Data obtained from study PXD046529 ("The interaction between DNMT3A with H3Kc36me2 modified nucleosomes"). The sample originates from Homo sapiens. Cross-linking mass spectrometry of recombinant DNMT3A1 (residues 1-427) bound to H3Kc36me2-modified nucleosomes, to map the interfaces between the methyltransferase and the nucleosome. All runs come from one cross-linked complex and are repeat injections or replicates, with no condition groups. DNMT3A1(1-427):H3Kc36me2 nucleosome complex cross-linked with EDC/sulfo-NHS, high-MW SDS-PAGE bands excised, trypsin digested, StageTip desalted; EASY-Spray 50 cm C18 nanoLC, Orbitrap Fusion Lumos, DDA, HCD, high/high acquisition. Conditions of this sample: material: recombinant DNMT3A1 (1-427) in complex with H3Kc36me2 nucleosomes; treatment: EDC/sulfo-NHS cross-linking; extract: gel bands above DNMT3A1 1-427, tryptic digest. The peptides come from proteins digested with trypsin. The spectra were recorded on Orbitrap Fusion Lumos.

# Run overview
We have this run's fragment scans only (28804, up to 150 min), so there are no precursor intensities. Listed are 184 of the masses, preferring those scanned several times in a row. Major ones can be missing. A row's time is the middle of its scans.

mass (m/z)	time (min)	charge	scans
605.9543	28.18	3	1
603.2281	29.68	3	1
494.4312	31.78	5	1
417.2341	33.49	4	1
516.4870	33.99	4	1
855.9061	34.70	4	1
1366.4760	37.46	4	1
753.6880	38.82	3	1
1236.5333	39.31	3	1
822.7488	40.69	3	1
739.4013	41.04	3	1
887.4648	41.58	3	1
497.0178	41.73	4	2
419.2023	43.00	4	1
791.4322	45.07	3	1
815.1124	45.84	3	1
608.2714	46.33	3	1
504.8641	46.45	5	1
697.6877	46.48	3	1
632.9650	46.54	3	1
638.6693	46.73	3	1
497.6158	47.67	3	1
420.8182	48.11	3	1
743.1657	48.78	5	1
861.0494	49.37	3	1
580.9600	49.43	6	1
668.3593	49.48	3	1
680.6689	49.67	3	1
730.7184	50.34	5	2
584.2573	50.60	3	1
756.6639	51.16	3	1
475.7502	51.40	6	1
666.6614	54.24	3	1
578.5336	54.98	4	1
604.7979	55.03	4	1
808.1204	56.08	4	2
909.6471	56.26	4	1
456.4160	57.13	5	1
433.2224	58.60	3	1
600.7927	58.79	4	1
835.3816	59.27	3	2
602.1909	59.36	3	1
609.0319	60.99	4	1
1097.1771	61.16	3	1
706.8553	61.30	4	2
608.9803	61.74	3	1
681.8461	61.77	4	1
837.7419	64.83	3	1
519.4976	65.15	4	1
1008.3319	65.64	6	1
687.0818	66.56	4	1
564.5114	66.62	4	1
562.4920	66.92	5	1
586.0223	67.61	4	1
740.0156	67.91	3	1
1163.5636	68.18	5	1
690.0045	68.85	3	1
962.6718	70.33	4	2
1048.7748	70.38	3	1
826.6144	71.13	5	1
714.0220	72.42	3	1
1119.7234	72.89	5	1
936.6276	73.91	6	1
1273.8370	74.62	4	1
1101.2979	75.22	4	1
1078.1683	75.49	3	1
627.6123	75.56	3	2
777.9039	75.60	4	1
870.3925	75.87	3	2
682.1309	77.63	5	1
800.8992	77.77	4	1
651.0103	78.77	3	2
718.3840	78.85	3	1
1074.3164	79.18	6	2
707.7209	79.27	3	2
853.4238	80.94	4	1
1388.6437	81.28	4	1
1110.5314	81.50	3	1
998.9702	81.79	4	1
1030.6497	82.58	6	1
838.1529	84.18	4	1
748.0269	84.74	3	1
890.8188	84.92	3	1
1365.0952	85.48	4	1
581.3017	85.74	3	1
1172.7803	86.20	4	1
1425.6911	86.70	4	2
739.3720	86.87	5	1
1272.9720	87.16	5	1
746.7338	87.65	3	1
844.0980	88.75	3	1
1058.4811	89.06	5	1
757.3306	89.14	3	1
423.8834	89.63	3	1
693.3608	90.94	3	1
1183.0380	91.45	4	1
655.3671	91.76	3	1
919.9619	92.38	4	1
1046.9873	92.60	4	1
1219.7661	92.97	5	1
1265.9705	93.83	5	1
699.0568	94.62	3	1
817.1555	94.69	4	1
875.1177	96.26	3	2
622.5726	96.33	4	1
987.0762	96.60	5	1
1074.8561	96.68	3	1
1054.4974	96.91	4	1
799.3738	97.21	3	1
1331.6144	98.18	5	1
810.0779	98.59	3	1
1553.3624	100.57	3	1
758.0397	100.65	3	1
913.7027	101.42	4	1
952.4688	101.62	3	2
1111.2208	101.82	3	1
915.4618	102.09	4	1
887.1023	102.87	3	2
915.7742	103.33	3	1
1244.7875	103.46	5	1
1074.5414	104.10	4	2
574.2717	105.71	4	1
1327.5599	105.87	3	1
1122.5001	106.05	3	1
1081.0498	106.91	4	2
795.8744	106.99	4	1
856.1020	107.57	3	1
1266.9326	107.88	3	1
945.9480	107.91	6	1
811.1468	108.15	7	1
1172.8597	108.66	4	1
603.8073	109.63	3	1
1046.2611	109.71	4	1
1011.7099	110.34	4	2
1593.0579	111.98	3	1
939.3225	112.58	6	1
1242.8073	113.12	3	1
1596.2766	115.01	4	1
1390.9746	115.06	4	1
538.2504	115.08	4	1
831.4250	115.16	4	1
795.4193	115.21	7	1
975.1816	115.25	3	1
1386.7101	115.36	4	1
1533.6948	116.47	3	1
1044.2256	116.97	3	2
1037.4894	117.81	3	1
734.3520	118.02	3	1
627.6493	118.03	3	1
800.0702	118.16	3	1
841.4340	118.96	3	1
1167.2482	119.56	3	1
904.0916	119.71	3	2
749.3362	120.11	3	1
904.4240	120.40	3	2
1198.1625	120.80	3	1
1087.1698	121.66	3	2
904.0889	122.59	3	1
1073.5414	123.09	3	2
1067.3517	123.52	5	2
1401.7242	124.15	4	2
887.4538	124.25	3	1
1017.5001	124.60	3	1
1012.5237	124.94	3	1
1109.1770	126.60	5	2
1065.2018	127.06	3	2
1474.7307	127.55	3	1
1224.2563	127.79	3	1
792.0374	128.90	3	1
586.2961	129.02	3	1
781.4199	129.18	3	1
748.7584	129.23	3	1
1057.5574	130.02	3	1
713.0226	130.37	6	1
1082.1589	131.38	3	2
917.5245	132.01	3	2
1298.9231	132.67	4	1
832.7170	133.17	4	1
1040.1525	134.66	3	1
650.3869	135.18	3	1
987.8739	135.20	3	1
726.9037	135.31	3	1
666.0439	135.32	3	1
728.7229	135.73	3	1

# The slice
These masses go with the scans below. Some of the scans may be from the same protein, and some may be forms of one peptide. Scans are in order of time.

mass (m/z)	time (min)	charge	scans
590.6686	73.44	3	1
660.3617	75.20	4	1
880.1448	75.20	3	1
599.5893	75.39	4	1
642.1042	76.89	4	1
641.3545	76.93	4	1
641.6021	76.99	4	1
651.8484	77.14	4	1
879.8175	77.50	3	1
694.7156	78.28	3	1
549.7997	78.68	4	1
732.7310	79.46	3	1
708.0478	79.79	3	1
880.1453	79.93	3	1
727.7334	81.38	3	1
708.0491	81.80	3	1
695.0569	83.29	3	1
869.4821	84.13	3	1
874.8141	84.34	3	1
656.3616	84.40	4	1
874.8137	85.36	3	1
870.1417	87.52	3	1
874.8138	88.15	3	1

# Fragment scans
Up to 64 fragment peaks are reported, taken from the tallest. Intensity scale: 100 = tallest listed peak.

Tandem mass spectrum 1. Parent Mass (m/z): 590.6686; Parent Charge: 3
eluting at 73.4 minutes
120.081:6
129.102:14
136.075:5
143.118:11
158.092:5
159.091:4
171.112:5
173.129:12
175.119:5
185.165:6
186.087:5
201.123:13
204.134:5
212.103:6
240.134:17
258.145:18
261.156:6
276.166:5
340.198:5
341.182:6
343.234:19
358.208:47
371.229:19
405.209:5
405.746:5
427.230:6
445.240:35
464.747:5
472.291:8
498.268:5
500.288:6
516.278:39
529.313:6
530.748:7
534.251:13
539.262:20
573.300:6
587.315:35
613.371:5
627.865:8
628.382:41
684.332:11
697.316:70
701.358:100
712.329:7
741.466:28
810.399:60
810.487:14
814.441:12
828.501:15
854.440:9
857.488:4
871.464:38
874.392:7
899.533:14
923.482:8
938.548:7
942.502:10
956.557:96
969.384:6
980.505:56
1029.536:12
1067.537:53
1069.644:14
Candidate: KPFVGVLSAGINAASPNK
Match probability: 99%
Protein: Maltose/maltodextrin-binding periplasmic protein (malE, P0AEX9, Escherichia coli)
Ions assigned: y2 = 261.156, y3 = 358.208, y4 = 445.240, y5 = 516.278, y6 = 587.315, y7 = 701.358, y8 = 814.441, y9 = 871.464, y10 = 942.502, y11 = 1029.536, b4 = 472.291, b5 = 529.313, b6 = 628.382, b7 = 741.466, b8 = 828.501, b9 = 899.533, b10 = 956.557, b11 = 1069.644, b13++ = 627.865, y1-H2O = 129.102, y3-H2O = 340.198, y3-NH3 = 341.182, y4-H2O = 427.230, y5-H2O = 498.268, y7-NH3 = 684.332, y9-NH3 = 854.440, b8-H2O = 810.487, b8-H2O++ = 405.746, b10-H2O = 938.548, int(GI-CO) = 143.118, int(NA-CO) = 158.092, int(GI) = 171.112, int(LS-CO) = 173.129, int(NA) = 186.087, int(LS) = 201.123, int(PN) = 212.103, int(VLSA) = 371.229, int(PFVGV) = 500.288, int(PFVGVL) = 613.371, immonium F = 120.081

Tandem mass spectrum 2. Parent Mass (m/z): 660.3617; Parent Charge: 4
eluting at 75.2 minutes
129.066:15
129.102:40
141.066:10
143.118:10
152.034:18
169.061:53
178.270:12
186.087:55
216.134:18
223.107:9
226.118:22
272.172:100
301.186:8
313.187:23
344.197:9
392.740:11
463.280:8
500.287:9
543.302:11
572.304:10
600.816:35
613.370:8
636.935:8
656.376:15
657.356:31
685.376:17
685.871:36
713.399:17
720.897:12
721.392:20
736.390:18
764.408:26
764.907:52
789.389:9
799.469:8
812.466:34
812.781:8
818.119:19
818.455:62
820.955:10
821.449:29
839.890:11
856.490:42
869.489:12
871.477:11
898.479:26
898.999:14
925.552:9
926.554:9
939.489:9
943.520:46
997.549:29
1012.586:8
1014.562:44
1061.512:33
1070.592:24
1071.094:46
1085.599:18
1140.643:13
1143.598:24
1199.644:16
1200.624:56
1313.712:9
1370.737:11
Candidate: no confident match

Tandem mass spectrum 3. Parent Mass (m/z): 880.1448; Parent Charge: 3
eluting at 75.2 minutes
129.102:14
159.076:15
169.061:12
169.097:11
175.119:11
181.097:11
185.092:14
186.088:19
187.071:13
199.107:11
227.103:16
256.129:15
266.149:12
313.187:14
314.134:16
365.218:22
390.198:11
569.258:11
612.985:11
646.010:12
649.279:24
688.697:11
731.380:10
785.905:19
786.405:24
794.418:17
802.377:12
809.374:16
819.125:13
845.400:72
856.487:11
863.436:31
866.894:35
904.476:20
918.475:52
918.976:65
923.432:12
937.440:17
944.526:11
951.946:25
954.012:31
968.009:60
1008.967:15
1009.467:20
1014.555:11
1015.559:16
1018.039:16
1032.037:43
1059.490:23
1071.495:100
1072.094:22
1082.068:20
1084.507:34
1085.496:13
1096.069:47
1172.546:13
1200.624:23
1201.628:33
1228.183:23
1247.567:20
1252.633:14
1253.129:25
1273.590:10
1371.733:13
Candidate: GQPSKPFVGVLSAGINAASPNK(+58.01)ELAK
Match probability: 35%
Protein: Maltose/maltodextrin-binding periplasmic protein (malE, P0AEX9, Escherichia coli), if the peptide is right
Ions assigned: y9 = 1015.559, y11 = 1200.624, b2 = 186.088, y1-H2O = 129.102, b2-NH3 = 169.061, y11 13C = 1201.628

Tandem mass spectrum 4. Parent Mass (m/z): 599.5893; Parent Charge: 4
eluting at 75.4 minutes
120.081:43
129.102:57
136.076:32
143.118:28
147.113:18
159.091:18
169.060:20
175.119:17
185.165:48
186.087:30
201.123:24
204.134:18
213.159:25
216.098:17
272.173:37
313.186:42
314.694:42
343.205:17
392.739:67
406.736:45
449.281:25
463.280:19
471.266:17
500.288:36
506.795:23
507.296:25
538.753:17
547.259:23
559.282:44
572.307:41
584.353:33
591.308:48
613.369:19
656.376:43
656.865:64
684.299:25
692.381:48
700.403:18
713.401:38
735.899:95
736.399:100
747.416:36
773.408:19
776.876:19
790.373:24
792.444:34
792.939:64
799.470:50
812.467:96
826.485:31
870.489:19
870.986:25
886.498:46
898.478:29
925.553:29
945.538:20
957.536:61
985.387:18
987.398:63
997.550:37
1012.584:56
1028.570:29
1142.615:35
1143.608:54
Candidate: PSKPFVGVLSAGINAASPNKELAK
Match probability: 99%
Protein: Maltose/maltodextrin-binding periplasmic protein (malE, P0AEX9, Escherichia coli)
Ions assigned: y1 = 147.113, y7 = 799.470, y8 = 886.498, y9 = 957.536, y10 = 1028.570, y11 = 1142.615, y13++ = 656.865, y14++ = 692.381, y15++ = 735.899, y16++ = 792.444, y18++ = 870.489, b3 = 313.186, b6 = 656.376, b7 = 713.401, b8 = 812.467, b8++ = 406.736, b9 = 925.553, b9++ = 463.280, b10 = 1012.584, b10++ = 506.795, y1-H2O = 129.102, y2-NH3 = 201.123, int(VL-CO) = 185.165, int(NA) = 186.087, int(VL) = 213.159, int(SAG) = 216.098, int(PFVGV) = 500.288, int(PFVGVL) = 613.369, immonium F = 120.081, b10++ 13C = 507.296, y15++ 13C = 736.399, y16++ 13C = 792.939, y18++ 13C = 870.986

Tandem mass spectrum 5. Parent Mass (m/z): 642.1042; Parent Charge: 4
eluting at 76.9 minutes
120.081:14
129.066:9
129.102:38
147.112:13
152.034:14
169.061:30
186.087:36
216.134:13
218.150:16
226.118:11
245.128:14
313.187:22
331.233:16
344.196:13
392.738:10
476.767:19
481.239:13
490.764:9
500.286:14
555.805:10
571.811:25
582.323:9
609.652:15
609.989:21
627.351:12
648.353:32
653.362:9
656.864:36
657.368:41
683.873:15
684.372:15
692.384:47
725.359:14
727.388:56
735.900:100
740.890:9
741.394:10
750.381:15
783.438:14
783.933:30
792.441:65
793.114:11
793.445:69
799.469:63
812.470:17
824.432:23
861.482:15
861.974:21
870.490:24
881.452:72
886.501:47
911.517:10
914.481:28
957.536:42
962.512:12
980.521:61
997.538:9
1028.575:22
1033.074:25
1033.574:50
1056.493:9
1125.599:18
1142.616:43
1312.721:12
Compared with scan 4, the neutral mass is about 170.06 Da heavier. Shared peaks include that scan's y9, y10, y11, y13++, y14++, y15++, y16++ and y18++.
Candidate: QPSK(+42.01)PFVGVLSAGINAASPNKELAK
Match probability: 95%
Protein: Maltose/maltodextrin-binding periplasmic protein (malE, P0AEX9, Escherichia coli)
Ions assigned: y1 = 147.112, y2 = 218.150, y3 = 331.233, y7 = 799.469, y8 = 886.501, y9 = 957.536, y10 = 1028.575, y11 = 1142.616, y11++ = 571.811, y13 = 1312.721, y13++ = 656.864, y14++ = 692.384, y15++ = 735.900, y16++ = 792.441, y18++ = 870.490, b2 = 226.118, b12++ = 627.351, y1-H2O = 129.102, y11-NH3 = 1125.599, y13-NH3++ = 648.353, y14-NH3++ = 683.873, y16-NH3++ = 783.933, y18-H2O++ = 861.482, y18-NH3++ = 861.974, y21-H2O++ = 1033.074, y21-NH3++ = 1033.574, b20-H2O++ = 980.521, int(AG) = 129.066, int(NA) = 186.087, int(PF) = 245.128, int(PFV) = 344.196, int(PFVGV) = 500.286, int(PNKEL) = 582.323, int(PNKELA) = 653.362, immonium F = 120.081, y13++ 13C = 657.368, y14-NH3++ 13C = 684.372

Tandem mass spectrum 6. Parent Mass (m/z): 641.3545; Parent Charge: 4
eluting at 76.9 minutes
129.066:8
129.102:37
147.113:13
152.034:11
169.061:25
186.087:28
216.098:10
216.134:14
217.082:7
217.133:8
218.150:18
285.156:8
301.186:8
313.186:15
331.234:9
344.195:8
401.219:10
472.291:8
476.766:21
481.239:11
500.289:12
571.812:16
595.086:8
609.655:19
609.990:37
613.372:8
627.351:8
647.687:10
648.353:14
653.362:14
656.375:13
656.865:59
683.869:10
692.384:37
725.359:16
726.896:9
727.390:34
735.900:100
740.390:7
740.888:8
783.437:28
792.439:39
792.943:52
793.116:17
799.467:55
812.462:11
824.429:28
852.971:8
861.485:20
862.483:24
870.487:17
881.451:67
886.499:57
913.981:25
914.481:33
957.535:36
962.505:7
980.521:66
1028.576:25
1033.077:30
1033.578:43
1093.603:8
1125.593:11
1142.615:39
Candidate: unidentified

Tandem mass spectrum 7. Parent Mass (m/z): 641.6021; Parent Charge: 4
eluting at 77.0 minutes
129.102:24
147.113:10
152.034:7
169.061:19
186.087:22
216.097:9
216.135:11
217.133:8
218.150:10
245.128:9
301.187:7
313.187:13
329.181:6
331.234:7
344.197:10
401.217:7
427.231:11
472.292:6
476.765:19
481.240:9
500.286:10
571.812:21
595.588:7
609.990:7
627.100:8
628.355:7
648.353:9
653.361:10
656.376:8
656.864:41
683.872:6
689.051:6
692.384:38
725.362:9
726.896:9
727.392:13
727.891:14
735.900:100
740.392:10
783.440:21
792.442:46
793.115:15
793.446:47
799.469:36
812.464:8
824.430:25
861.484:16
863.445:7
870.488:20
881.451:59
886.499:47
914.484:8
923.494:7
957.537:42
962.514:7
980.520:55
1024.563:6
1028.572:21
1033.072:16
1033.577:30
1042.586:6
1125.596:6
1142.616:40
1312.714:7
Candidate: no peptide assigned

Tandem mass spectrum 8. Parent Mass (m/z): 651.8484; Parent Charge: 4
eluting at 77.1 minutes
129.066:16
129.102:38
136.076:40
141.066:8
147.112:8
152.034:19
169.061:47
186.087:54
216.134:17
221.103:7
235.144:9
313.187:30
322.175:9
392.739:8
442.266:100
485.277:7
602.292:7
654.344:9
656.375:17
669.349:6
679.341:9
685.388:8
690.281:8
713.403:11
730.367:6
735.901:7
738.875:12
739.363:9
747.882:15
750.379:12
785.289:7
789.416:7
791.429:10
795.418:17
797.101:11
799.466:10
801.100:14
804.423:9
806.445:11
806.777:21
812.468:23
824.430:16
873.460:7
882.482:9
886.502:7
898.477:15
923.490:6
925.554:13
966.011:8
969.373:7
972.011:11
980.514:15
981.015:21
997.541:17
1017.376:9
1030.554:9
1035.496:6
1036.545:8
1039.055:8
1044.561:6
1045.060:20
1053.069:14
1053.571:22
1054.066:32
Candidate: no peptide assigned

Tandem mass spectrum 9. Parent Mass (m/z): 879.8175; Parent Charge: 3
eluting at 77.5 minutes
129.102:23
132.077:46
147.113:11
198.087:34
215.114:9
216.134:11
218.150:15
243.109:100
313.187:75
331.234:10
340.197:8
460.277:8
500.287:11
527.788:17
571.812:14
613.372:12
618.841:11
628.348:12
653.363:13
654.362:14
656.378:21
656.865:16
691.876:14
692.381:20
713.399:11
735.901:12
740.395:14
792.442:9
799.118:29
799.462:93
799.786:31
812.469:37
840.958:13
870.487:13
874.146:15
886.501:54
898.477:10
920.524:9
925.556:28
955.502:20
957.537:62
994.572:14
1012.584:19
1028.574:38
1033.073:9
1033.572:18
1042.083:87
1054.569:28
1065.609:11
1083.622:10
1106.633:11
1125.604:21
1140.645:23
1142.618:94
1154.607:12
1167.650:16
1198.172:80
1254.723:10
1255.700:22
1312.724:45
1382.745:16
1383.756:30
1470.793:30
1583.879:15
Against scan 4, this peptide measures about 242.10 Da heavier. The peaks in common include scan 4's y9, y10, y11, y13++, y14++, y15++, y16++ and y18++. Moved by the same mass, divided by the ion's charge: scan 4's b6 to 898.477 (b8 here), b7 to 955.502 (b9 here), b8 to 1054.569 (b10 here), b8++ to 527.788 (b10++ here), b9 to 1167.650 (b11 here).
Candidate: (+57.02)-GQPSKPFVGVLSAGINAASPNKELAK
Match probability: 65%
Protein: Maltose/maltodextrin-binding periplasmic protein (malE, P0AEX9, Escherichia coli), if the peptide is right
Ions assigned: y1 = 147.113, y2 = 218.150, y3 = 331.234, y4 = 460.277, y7 = 799.462, y8 = 886.501, y9 = 957.537, y10 = 1028.574, y11 = 1142.618, y11++ = 571.812, y12 = 1255.700, y13 = 1312.724, y13++ = 656.865, y14 = 1383.756, y14++ = 692.381, y15 = 1470.793, y15++ = 735.901, y16 = 1583.879, y16++ = 792.442, y18++ = 870.487, y21++ = 1042.083, y24++ = 1198.172, y24+++ = 799.118, b2 = 243.109, b8 = 898.477, b9 = 955.502, b10 = 1054.569, b10++ = 527.788, b11 = 1167.650, b14 = 1382.745, b14++ = 691.876, b17++ = 840.958, y1-H2O = 129.102, y21-H2O++ = 1033.073, y21-NH3++ = 1033.572, y23-H2O++ = 1140.645, b12-H2O++ = 618.841, b13-H2O++ = 654.362, a2 = 215.114, precursor-NH3+++ = 874.146, int(SK) = 216.134, int(PSK) = 313.187, int(PNK) = 340.197, int(PFVGV) = 500.287, int(PFVGVL) = 613.372, int(PNKELA) = 653.363, int(PSKPFV) = 656.378

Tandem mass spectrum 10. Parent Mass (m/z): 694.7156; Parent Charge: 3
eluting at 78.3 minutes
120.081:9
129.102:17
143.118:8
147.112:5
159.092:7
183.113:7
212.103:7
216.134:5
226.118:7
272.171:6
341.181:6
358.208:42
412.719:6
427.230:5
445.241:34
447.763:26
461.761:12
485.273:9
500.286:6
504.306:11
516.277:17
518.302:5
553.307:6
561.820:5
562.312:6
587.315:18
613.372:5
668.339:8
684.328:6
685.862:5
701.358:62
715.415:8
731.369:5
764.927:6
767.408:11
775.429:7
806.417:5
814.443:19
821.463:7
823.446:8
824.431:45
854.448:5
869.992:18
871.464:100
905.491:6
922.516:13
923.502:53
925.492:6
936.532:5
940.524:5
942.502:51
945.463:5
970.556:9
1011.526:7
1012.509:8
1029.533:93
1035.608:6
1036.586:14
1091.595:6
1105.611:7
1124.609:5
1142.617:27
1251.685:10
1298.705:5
Relative to scan 1, this peptide measures about 312.14 Da heavier. The peaks in common include scan 1's y4, y5, y6, y7, y8, y9, y10 and y11. Shifted by that mass: that scan's b6 to 940.524 (b9 here).
Candidate: QPSKPFVGVLSAGINAASPNK
Match probability: 99%
Protein: Maltose/maltodextrin-binding periplasmic protein (malE, P0AEX9, Escherichia coli)
Ions assigned: y1 = 147.112, y3 = 358.208, y4 = 445.241, y5 = 516.277, y6 = 587.315, y7 = 701.358, y8 = 814.443, y9 = 871.464, y10 = 942.502, y11 = 1029.533, y12 = 1142.617, y14 = 1298.705, b2 = 226.118, b9 = 940.524, y1-H2O = 129.102, y3-NH3 = 341.181, y4-H2O = 427.230, y7-NH3 = 684.328, y11-H2O = 1011.526, y11-NH3 = 1012.509, y12-H2O = 1124.609, b6-NH3 = 668.339, b7-NH3 = 767.408, b8-H2O = 823.446, b8-NH3 = 824.431, b8-NH3++ = 412.719, b9-H2O = 922.516, b9-NH3 = 923.502, b9-H2O++ = 461.761, b10-H2O = 1035.608, b10-NH3 = 1036.586, b10-H2O++ = 518.302, b11-H2O++ = 561.820, b11-NH3++ = 562.312, b13-NH3 = 1251.685, b16-NH3++ = 775.429, int(PN) = 212.103, int(SK) = 216.134, int(PFVGV) = 500.286, int(PFVGVL) = 613.372, immonium F = 120.081

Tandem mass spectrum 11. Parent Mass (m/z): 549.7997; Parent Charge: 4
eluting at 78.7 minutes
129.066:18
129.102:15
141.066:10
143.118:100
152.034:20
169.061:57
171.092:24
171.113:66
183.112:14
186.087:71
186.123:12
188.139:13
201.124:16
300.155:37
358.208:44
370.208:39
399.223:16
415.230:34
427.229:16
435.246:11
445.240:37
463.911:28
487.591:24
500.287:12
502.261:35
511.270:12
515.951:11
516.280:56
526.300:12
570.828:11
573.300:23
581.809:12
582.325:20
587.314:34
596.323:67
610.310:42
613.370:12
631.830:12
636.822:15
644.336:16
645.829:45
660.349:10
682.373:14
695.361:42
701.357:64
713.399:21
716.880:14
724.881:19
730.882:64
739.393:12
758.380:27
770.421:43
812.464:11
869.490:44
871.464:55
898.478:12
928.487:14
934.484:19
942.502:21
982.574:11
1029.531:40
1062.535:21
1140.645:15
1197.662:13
Candidate: GQPSK(+57.02)PFVGVLSAGINAASPNK
Match probability: 35%
Protein: Maltose/maltodextrin-binding periplasmic protein (malE, P0AEX9, Escherichia coli), if the peptide is right
Ions assigned: y3 = 358.208, y4 = 445.240, y5 = 516.280, y6 = 587.314, y7 = 701.357, y9 = 871.464, y10 = 942.502, y11 = 1029.531, b2 = 186.087, b8 = 898.478, y1-H2O = 129.102, y3-NH3++ = 171.092, y4-H2O = 427.229, b2-NH3 = 169.061, int(PSK(+57.02)) = 370.208, int(PFVGV) = 500.287, int(PFVGVL) = 613.370, int(PSK(+57.02)PFV) = 713.399

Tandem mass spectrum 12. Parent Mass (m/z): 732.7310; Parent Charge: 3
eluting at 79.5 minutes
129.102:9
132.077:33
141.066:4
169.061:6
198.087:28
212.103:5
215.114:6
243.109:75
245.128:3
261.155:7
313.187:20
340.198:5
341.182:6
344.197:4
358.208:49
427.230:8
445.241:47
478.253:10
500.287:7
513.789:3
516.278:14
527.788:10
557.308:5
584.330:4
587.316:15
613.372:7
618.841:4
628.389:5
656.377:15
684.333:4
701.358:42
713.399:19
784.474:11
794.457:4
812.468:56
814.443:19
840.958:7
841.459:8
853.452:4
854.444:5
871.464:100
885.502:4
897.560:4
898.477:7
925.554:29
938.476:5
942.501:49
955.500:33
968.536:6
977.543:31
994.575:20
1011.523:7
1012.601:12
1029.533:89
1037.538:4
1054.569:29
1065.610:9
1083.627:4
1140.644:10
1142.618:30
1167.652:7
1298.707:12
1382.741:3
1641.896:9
Compared with scan 10, the neutral mass is about 114.05 Da heavier. Recurring here: that scan's y6, y7, y8, y9, y10, y11, y12 and y14. Moved by the same mass: scan 10's b9 to 1054.569 (b10 here), y1 to 261.155 (y2 here).
Candidate: (+57.02)-GQPSKPFVGVLSAGINAASPNK
Match probability: 60%
Protein: Maltose/maltodextrin-binding periplasmic protein (malE, P0AEX9, Escherichia coli), if the peptide is right
Ions assigned: y2 = 261.155, y3 = 358.208, y4 = 445.241, y5 = 516.278, y6 = 587.316, y7 = 701.358, y8 = 814.443, y9 = 871.464, y10 = 942.501, y11 = 1029.533, y12 = 1142.618, y14 = 1298.707, y17 = 1641.896, y18++ = 885.502, y20++ = 977.543, b2 = 243.109, b8 = 898.477, b9 = 955.500, b9++ = 478.253, b10 = 1054.569, b10++ = 527.788, b11 = 1167.652, b11++ = 584.330, b14 = 1382.741, b17++ = 840.958, y1-H2O = 129.102, y3-H2O = 340.198, y3-NH3 = 341.182, y4-H2O = 427.230, y7-NH3 = 684.333, y9-H2O = 853.452, y9-NH3 = 854.444, y11-H2O = 1011.523, b9-NH3 = 938.476, b10-NH3 = 1037.538, b12-H2O++ = 618.841, a2 = 215.114, int(PN) = 212.103, int(PF) = 245.128, int(PSK) = 313.187, int(PFV) = 344.197, int(PFVGV) = 500.287, int(PSKPF) = 557.308, int(PFVGVL) = 613.372, int(PSKPFV) = 656.377, b17++ 13C = 841.459

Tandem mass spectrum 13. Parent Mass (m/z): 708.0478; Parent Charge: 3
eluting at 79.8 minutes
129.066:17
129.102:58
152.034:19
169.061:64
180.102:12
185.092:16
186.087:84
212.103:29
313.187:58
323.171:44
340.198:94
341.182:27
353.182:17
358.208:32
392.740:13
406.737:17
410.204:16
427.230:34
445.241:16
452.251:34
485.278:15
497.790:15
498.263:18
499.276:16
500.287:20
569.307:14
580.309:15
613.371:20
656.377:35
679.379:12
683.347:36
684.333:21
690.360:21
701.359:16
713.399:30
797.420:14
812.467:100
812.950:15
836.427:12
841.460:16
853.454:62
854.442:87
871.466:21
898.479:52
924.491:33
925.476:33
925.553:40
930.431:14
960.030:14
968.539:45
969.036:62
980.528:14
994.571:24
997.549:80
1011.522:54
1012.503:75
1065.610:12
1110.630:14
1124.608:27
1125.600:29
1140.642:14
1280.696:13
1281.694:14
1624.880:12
Candidate: no reliable match

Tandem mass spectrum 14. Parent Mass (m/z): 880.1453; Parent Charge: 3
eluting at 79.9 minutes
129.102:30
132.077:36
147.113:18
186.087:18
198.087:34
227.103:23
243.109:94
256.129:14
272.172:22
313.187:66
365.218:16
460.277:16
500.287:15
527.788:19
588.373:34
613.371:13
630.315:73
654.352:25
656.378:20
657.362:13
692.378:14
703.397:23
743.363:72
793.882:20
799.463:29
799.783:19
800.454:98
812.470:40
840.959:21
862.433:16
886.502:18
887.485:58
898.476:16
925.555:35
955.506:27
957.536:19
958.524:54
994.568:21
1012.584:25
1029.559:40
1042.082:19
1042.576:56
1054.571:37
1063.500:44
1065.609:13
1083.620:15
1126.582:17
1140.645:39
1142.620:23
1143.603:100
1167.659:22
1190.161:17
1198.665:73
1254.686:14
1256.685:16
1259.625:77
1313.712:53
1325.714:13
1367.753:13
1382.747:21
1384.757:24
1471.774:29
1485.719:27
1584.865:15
Candidate: not identified

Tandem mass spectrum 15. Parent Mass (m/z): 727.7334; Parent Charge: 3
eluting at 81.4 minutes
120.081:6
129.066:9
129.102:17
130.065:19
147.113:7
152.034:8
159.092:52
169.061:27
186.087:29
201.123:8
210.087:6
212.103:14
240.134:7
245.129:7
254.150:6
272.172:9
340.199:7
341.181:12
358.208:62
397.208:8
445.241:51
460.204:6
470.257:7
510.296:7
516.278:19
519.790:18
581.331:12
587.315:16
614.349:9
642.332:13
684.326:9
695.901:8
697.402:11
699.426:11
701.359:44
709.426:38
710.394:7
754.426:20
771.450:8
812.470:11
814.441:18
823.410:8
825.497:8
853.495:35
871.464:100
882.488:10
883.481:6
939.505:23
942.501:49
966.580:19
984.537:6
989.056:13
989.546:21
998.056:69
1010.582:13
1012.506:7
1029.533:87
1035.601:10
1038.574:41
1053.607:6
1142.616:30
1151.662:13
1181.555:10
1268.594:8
Against scan 10, this peptide measures about 99.05 Da heavier. Recurring here: that scan's y5, y6, y7, y8, y9, y10, y11 and y12.
Candidate: GQPSK(+42.01)PFVGVLSAGINAASPNK
Match probability: 90%
Protein: Maltose/maltodextrin-binding periplasmic protein (malE, P0AEX9, Escherichia coli)
Ions assigned: y1 = 147.113, y3 = 358.208, y4 = 445.241, y5 = 516.278, y6 = 587.315, y7 = 701.359, y8 = 814.441, y9 = 871.464, y10 = 942.501, y11 = 1029.533, y12 = 1142.616, b2 = 186.087, y1-H2O = 129.102, y3-H2O = 340.199, y3-NH3 = 341.181, y7-NH3 = 684.326, y11-NH3 = 1012.506, y20-H2O++ = 989.546, b2-NH3 = 169.061, int(AG) = 129.066, int(LS) = 201.123, int(PN) = 212.103, int(PF) = 245.129, immonium F = 120.081

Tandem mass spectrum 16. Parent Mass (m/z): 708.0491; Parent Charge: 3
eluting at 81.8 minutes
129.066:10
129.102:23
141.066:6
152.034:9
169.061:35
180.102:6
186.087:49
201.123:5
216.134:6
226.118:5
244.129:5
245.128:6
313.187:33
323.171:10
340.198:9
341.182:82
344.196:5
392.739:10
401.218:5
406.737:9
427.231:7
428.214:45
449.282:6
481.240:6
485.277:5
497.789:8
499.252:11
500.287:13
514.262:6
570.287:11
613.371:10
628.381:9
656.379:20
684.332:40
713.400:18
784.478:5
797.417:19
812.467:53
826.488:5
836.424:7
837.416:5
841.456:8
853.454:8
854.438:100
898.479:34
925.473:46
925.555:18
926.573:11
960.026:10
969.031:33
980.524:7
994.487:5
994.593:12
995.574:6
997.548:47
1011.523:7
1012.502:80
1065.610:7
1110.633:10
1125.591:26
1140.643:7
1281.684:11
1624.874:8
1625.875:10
Candidate: GQPSKPFVGVLSAGINAASPN(-17.03)K
Match probability: 75%
Protein: Maltose/maltodextrin-binding periplasmic protein (malE, P0AEX9, Escherichia coli), if the peptide is right
Ions assigned: y2 = 244.129, y3 = 341.182, y4 = 428.214, y5 = 499.252, y6 = 570.287, y7 = 684.332, y8 = 797.417, y9 = 854.438, y10 = 925.473, y11 = 1012.502, y12 = 1125.591, y14 = 1281.684, y17 = 1624.874, y20++ = 969.031, b2 = 186.087, b8 = 841.456, b9 = 898.479, b10 = 997.548, b11 = 1110.633, y1-H2O = 129.102, y2-H2O = 226.118, y3-H2O = 323.171, y9-H2O = 836.424, y9-NH3 = 837.416, y11-H2O = 994.487, y20-H2O++ = 960.026, b2-NH3 = 169.061, b5-NH3 = 481.240, b10-NH3 = 980.524, int(AG) = 129.066, int(LS) = 201.123, int(SK) = 216.134, int(PF) = 245.128, int(PSK) = 313.187, int(PFV) = 344.196, int(PFVG) = 401.218, int(PFVGV) = 500.287, int(PFVGVL) = 613.371, int(PSKPFV) = 656.379, y17 13C = 1625.875

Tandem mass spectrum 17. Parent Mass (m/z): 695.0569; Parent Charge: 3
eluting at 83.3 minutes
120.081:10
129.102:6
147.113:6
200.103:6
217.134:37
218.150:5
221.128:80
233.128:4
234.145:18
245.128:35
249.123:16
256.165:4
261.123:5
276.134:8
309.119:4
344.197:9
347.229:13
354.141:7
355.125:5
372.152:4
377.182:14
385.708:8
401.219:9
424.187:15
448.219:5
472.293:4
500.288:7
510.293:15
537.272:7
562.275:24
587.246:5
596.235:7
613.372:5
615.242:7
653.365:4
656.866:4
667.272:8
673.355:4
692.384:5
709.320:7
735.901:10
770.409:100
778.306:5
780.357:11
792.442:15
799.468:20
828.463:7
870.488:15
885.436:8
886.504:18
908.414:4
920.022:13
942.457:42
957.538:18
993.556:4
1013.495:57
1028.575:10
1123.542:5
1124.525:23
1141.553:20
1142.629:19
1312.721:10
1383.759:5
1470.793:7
Relative to scan 4, the neutral mass is about 312.18 Da lighter. The peaks in common include that scan's y8, y9, y10, y13++, y14++, y15++, y16++ and y18++. Shifted by that mass: scan 4's b6 to 344.197 (b3 here), b7 to 401.219 (b4 here), b8 to 500.288 (b5 here), b9 to 613.372 (b6 here).
Candidate: PFVGVLSAGINAASPNKELAK
Match probability: 99%
Protein: Maltose/maltodextrin-binding periplasmic protein (malE, P0AEX9, Escherichia coli)
Ions assigned: y1 = 147.113, y2 = 218.150, y7 = 799.468, y8 = 886.504, y9 = 957.538, y10 = 1028.575, y13 = 1312.721, y13++ = 656.866, y14 = 1383.759, y14++ = 692.384, y15 = 1470.793, y15++ = 735.901, y16++ = 792.442, y18++ = 870.488, y19++ = 920.022, y20++ = 993.556, b2 = 245.128, b3 = 344.197, b4 = 401.219, b5 = 500.288, b6 = 613.372, b9 = 828.463, y1-H2O = 129.102, a2 = 217.134, a5 = 472.293, int(VGV) = 256.165, int(PNKELA) = 653.365, immonium F = 120.081

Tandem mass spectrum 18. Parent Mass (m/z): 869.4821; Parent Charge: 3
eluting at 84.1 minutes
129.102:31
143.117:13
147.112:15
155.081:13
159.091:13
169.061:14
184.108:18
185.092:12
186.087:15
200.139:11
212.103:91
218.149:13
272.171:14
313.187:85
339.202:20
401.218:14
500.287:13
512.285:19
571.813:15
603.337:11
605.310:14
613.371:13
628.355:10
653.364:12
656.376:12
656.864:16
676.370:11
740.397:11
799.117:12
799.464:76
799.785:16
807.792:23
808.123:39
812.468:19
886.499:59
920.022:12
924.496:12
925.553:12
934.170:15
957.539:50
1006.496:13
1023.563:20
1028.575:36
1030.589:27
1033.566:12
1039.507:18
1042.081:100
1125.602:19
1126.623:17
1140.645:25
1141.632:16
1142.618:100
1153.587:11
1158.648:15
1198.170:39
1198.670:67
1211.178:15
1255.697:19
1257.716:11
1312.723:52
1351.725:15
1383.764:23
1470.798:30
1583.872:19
Compared with scan 4, the neutral mass is about 211.10 Da heavier. The peaks in common include scan 4's y1, y7, y8, y9, y10, y11 and y13++. Moved by the same mass, divided by the ion's charge: that scan's b7 to 924.496 (b9 here), b8 to 1023.563 (b10 here), b8++ to 512.285 (b10++ here).
Candidate: (+26.02)-GQPSKPFVGVLSAGINAASPNKELAK
Match probability: 85%
Protein: Maltose/maltodextrin-binding periplasmic protein (malE, P0AEX9, Escherichia coli)
Ions assigned: y1 = 147.112, y2 = 218.149, y7 = 799.464, y8 = 886.499, y9 = 957.539, y10 = 1028.575, y11 = 1142.618, y11++ = 571.813, y12 = 1255.697, y12++ = 628.355, y13 = 1312.723, y13++ = 656.864, y14 = 1383.764, y15 = 1470.798, y16 = 1583.872, y19++ = 920.022, y21++ = 1042.081, y24++ = 1198.170, y24+++ = 799.117, b2 = 212.103, b9 = 924.496, b10 = 1023.563, b10++ = 512.285, b14 = 1351.725, b14++ = 676.370, y1-H2O = 129.102, y2-H2O = 200.139, y11-NH3 = 1125.602, y21-NH3++ = 1033.566, y23-H2O++ = 1140.645, b12-H2O++ = 603.337, a2 = 184.108, int(PS) = 185.092, int(NA) = 186.087, int(PSK) = 313.187, int(PFVG) = 401.218, int(PFVGV) = 500.287, int(PFVGVL) = 613.371, int(PNKELA) = 653.364, int(PSKPFV) = 656.376, y24++ 13C = 1198.670

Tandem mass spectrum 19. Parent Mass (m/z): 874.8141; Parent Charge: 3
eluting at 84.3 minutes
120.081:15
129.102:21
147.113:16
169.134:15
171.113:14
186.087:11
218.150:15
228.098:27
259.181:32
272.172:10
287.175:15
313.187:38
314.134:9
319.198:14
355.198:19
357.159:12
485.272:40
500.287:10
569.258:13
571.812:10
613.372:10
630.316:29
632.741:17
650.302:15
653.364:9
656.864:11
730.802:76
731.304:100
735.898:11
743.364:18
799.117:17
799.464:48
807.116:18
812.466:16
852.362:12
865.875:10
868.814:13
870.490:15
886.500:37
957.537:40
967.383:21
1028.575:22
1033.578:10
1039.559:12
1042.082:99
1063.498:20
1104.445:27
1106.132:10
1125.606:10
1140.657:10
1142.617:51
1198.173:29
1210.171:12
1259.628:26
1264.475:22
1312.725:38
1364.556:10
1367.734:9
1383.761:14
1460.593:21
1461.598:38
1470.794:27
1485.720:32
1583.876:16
Compared with scan 5, this peptide measures about 57.03 Da heavier. The peaks in common include that scan's y9, y10, y11, y11++, y13, y13++, y15++ and y18++.
Candidate: (+42.01)-GQPSKPFVGVLSAGINAASPNKELAK
Match probability: 80%
Alternative assignments: GQPSK(+42.01)PFVGVLSAGINAASPNKELAK 5%
Protein: Maltose/maltodextrin-binding periplasmic protein (malE, P0AEX9, Escherichia coli)
Ions assigned under the best match: y1 = 147.113, y2 = 218.150, y7 = 799.464, y8 = 886.500, y9 = 957.537, y10 = 1028.575, y11 = 1142.617, y11++ = 571.812, y13 = 1312.725, y13++ = 656.864, y14 = 1383.761, y15 = 1470.794, y15++ = 735.898, y16 = 1583.876, y18++ = 870.490, y21++ = 1042.082, y22++ = 1106.132, y24++ = 1198.173, y24+++ = 799.117, b2 = 228.098, b10 = 1039.559, b14 = 1367.734, y1-H2O = 129.102, y21-NH3++ = 1033.578, precursor-H2O+++ = 868.814, int(GI) = 171.113, int(NA) = 186.087, int(PSK) = 313.187, int(NKEL) = 485.272, int(PFVGV) = 500.287, int(PFVGVL) = 613.372, int(PNKELA) = 653.364, immonium F = 120.081

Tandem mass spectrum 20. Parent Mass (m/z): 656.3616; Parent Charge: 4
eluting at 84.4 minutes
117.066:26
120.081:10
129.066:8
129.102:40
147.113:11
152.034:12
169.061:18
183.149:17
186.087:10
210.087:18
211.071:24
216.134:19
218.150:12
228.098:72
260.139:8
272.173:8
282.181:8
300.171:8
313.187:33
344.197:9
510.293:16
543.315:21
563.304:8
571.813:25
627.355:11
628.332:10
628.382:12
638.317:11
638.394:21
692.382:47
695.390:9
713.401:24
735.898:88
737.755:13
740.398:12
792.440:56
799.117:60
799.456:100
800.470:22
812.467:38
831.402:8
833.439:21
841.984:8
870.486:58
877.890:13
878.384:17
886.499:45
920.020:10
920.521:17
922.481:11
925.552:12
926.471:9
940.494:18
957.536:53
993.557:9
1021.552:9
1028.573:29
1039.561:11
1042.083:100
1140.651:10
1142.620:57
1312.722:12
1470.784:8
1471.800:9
Candidate: GQPSK(+42.01)PFVGVLSAGINAASPNKELAK
Match probability: 30%
Alternative assignments: (+42.01)-GQPSKPFVGVLSAGINAASPNKELAK 20%
Protein: Maltose/maltodextrin-binding periplasmic protein (malE, P0AEX9, Escherichia coli), if the peptide is right
Ions assigned under the best match: y1 = 147.113, y2 = 218.150, y8 = 886.499, y9 = 957.536, y10 = 1028.573, y11 = 1142.620, y11++ = 571.813, y13 = 1312.722, y14++ = 692.382, y15 = 1470.784, y15++ = 735.898, y16++ = 792.440, y18++ = 870.486, y19++ = 920.020, y20++ = 993.557, y21++ = 1042.083, b2 = 186.087, b9 = 940.494, b10 = 1039.561, y1-H2O = 129.102, y11-NH3++ = 563.304, b2-NH3 = 169.061, b9-H2O = 922.481, b10-H2O = 1021.552, int(AG) = 129.066, int(PFV) = 344.197, immonium F = 120.081, y19++ 13C = 920.521, y15 13C = 1471.800

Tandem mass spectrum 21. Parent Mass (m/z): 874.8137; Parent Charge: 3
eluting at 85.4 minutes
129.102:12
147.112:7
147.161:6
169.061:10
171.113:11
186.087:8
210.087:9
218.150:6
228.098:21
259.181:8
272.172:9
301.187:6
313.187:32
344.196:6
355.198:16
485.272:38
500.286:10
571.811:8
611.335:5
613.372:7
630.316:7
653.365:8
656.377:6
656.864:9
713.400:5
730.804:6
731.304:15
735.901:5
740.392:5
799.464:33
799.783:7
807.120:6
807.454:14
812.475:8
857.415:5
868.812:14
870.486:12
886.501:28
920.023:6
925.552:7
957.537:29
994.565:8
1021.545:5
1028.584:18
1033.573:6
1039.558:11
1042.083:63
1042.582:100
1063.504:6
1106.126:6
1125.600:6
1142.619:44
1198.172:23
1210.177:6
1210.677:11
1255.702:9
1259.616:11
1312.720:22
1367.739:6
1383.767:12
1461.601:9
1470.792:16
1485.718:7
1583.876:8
Against scan 5, this peptide measures about 57.03 Da heavier. The peaks in common include scan 5's y9, y10, y11, y11++, y13, y13++, y15++ and y18++.
Candidate: (+42.01)-GQPSKPFVGVLSAGINAASPNKELAK
Match probability: 80%
Alternative assignments: GQPSK(+42.01)PFVGVLSAGINAASPNKELAK 5%
Protein: Maltose/maltodextrin-binding periplasmic protein (malE, P0AEX9, Escherichia coli)
Ions assigned under the best match: y1 = 147.112, y2 = 218.150, y7 = 799.464, y8 = 886.501, y9 = 957.537, y10 = 1028.584, y11 = 1142.619, y11++ = 571.811, y12 = 1255.702, y13 = 1312.720, y13++ = 656.864, y14 = 1383.767, y15 = 1470.792, y15++ = 735.901, y16 = 1583.876, y18++ = 870.486, y19++ = 920.023, y21++ = 1042.083, y22++ = 1106.126, y24++ = 1198.172, b2 = 228.098, b10 = 1039.558, b14 = 1367.739, y1-H2O = 129.102, y11-NH3 = 1125.600, y21-NH3++ = 1033.573, b2-H2O = 210.087, b10-H2O = 1021.545, b12-H2O++ = 611.335, precursor-H2O+++ = 868.812, int(GI) = 171.113, int(NA) = 186.087, int(PSK) = 313.187, int(PFV) = 344.196, int(NKEL) = 485.272, int(PFVGV) = 500.286, int(PFVGVL) = 613.372, int(PNKELA) = 653.365, int(PSKPFV) = 656.377, y21++ 13C = 1042.582

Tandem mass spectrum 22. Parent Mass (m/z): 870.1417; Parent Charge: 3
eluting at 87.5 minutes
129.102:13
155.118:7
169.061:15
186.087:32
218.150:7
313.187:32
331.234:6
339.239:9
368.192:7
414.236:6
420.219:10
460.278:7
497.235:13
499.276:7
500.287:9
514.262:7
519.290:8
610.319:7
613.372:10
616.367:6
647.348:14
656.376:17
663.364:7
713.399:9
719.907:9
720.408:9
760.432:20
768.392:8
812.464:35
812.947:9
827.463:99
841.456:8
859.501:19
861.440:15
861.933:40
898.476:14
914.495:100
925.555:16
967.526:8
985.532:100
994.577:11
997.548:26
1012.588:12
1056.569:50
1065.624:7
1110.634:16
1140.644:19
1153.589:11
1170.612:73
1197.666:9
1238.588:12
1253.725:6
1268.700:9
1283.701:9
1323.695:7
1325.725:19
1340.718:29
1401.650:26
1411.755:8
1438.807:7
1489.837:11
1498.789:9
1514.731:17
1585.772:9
Candidate: GQPSKPFVGVLSAGINAASPNK(+27.99)ELAK
Match probability: 90%
Protein: Maltose/maltodextrin-binding periplasmic protein (malE, P0AEX9, Escherichia coli)
Ions assigned: y2 = 218.150, y3 = 331.234, y4 = 460.278, y5 = 616.367, y7 = 827.463, y7++ = 414.236, y8 = 914.495, y9 = 985.532, y10 = 1056.569, y11 = 1170.612, y12 = 1283.701, y13 = 1340.718, y14 = 1411.755, y15 = 1498.789, b2 = 186.087, b8 = 841.456, b9 = 898.476, b10 = 997.548, b10++ = 499.276, b11 = 1110.634, b12 = 1197.666, b13 = 1268.700, b14 = 1325.725, b14++ = 663.364, b15 = 1438.807, b15++ = 719.907, y1-H2O = 129.102, y9-H2O = 967.526, y11-NH3 = 1153.589, y13-NH3 = 1323.695, b2-NH3 = 169.061, int(PSK) = 313.187, int(PNK(+27.99)) = 368.192, int(PNK(+27.99)E) = 497.235, int(PFVGV) = 500.287, int(PNK(+27.99)EL) = 610.319, int(PFVGVL) = 613.372, int(PSKPFV) = 656.376, b15++ 13C = 720.408

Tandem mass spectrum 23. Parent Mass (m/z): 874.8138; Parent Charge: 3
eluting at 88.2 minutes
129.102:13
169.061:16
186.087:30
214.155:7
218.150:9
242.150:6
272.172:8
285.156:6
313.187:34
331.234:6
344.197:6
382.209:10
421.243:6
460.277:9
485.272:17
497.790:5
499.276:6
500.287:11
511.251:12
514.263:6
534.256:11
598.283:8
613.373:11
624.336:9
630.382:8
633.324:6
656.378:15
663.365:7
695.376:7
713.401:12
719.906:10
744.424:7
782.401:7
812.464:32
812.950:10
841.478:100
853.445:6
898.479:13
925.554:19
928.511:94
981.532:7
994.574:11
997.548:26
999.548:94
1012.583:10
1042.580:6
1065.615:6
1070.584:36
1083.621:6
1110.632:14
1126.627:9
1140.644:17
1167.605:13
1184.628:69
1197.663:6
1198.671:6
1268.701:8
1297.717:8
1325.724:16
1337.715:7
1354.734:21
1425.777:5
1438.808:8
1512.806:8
Relative to scan 22, this peptide measures about 14.02 Da heavier. Recurring here: that scan's b13, b14, b14++, b15, b15++, y2, y3 and y4. Moved by the same mass, divided by the ion's charge: scan 22's y5 to 630.382, y7 to 841.478, y7++ to 421.243, y8 to 928.511, y9 to 999.548.
Candidate: GQPSKPFVGVLSAGINAASPNK(+42.01)ELAK
Match probability: 90%
Protein: Maltose/maltodextrin-binding periplasmic protein (malE, P0AEX9, Escherichia coli)
Ions assigned: y2 = 218.150, y3 = 331.234, y4 = 460.277, y5 = 630.382, y6 = 744.424, y7 = 841.478, y7++ = 421.243, y8 = 928.511, y9 = 999.548, y10 = 1070.584, y11 = 1184.628, y12 = 1297.717, y13 = 1354.734, y14 = 1425.777, y15 = 1512.806, b2 = 186.087, b9 = 898.479, b10 = 997.548, b10++ = 499.276, b11 = 1110.632, b12 = 1197.663, b13 = 1268.701, b14 = 1325.724, b14++ = 663.365, b15 = 1438.808, b15++ = 719.906, y1-H2O = 129.102, y9-H2O = 981.532, y11-NH3 = 1167.605, y13-NH3 = 1337.715, b2-NH3 = 169.061, int(AGI) = 242.150, int(NK(+42.01)) = 285.156, int(PSK) = 313.187, int(PFV) = 344.197, int(PNK(+42.01)) = 382.209, int(PFVGV) = 500.287, int(PNK(+42.01)E) = 511.251, int(PFVGVL) = 613.373, int(PNK(+42.01)EL) = 624.336, int(PSKPFV) = 656.378, int(PNK(+42.01)ELA) = 695.376, b12 13C = 1198.671

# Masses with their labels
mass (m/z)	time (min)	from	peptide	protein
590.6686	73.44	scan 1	KPFVGVLSAGINAASPNK	malE
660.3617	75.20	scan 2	unknown	-
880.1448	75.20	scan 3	GQPSKPFVGVLSAGINAASPNK(+58.01)ELAK (only a guess)	malE, if the peptide is right
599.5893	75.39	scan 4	PSKPFVGVLSAGINAASPNKELAK	malE
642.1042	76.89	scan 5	QPSK(+42.01)PFVGVLSAGINAASPNKELAK	malE
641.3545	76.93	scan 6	unknown	-
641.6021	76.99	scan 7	unknown	-
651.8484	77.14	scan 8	unknown	-
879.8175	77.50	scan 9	(+57.02)-GQPSKPFVGVLSAGINAASPNKELAK (uncertain)	malE, if the peptide is right
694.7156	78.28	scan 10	QPSKPFVGVLSAGINAASPNK	malE
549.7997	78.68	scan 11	GQPSK(+57.02)PFVGVLSAGINAASPNK (only a guess)	malE, if the peptide is right
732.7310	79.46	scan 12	(+57.02)-GQPSKPFVGVLSAGINAASPNK (uncertain)	malE, if the peptide is right
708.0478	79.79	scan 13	unknown	-
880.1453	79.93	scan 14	unknown	-
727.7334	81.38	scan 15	GQPSK(+42.01)PFVGVLSAGINAASPNK	malE
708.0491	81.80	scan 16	GQPSKPFVGVLSAGINAASPN(-17.03)K (uncertain)	malE, if the peptide is right
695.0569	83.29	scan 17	PFVGVLSAGINAASPNKELAK	malE
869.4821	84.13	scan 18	(+26.02)-GQPSKPFVGVLSAGINAASPNKELAK	malE
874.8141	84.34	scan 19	(+42.01)-GQPSKPFVGVLSAGINAASPNKELAK (site uncertain)	malE
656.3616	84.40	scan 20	GQPSK(+42.01)PFVGVLSAGINAASPNKELAK (only a guess)	malE, if the peptide is right
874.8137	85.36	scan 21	(+42.01)-GQPSKPFVGVLSAGINAASPNKELAK (site uncertain)	malE
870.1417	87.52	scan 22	GQPSKPFVGVLSAGINAASPNK(+27.99)ELAK	malE
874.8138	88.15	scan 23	GQPSKPFVGVLSAGINAASPNK(+42.01)ELAK	malE

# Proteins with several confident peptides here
- Scans 1, 4, 5, 10, 15, 17, 18, 19, 21, 22 and 23: 7 peptides of Maltose/maltodextrin-binding periplasmic protein (malE, P0AEX9, Escherichia coli). These scans cover residues 278-303 of its 396 residues. Scans 3, 9, 11, 12, 16 and 20 may belong here too.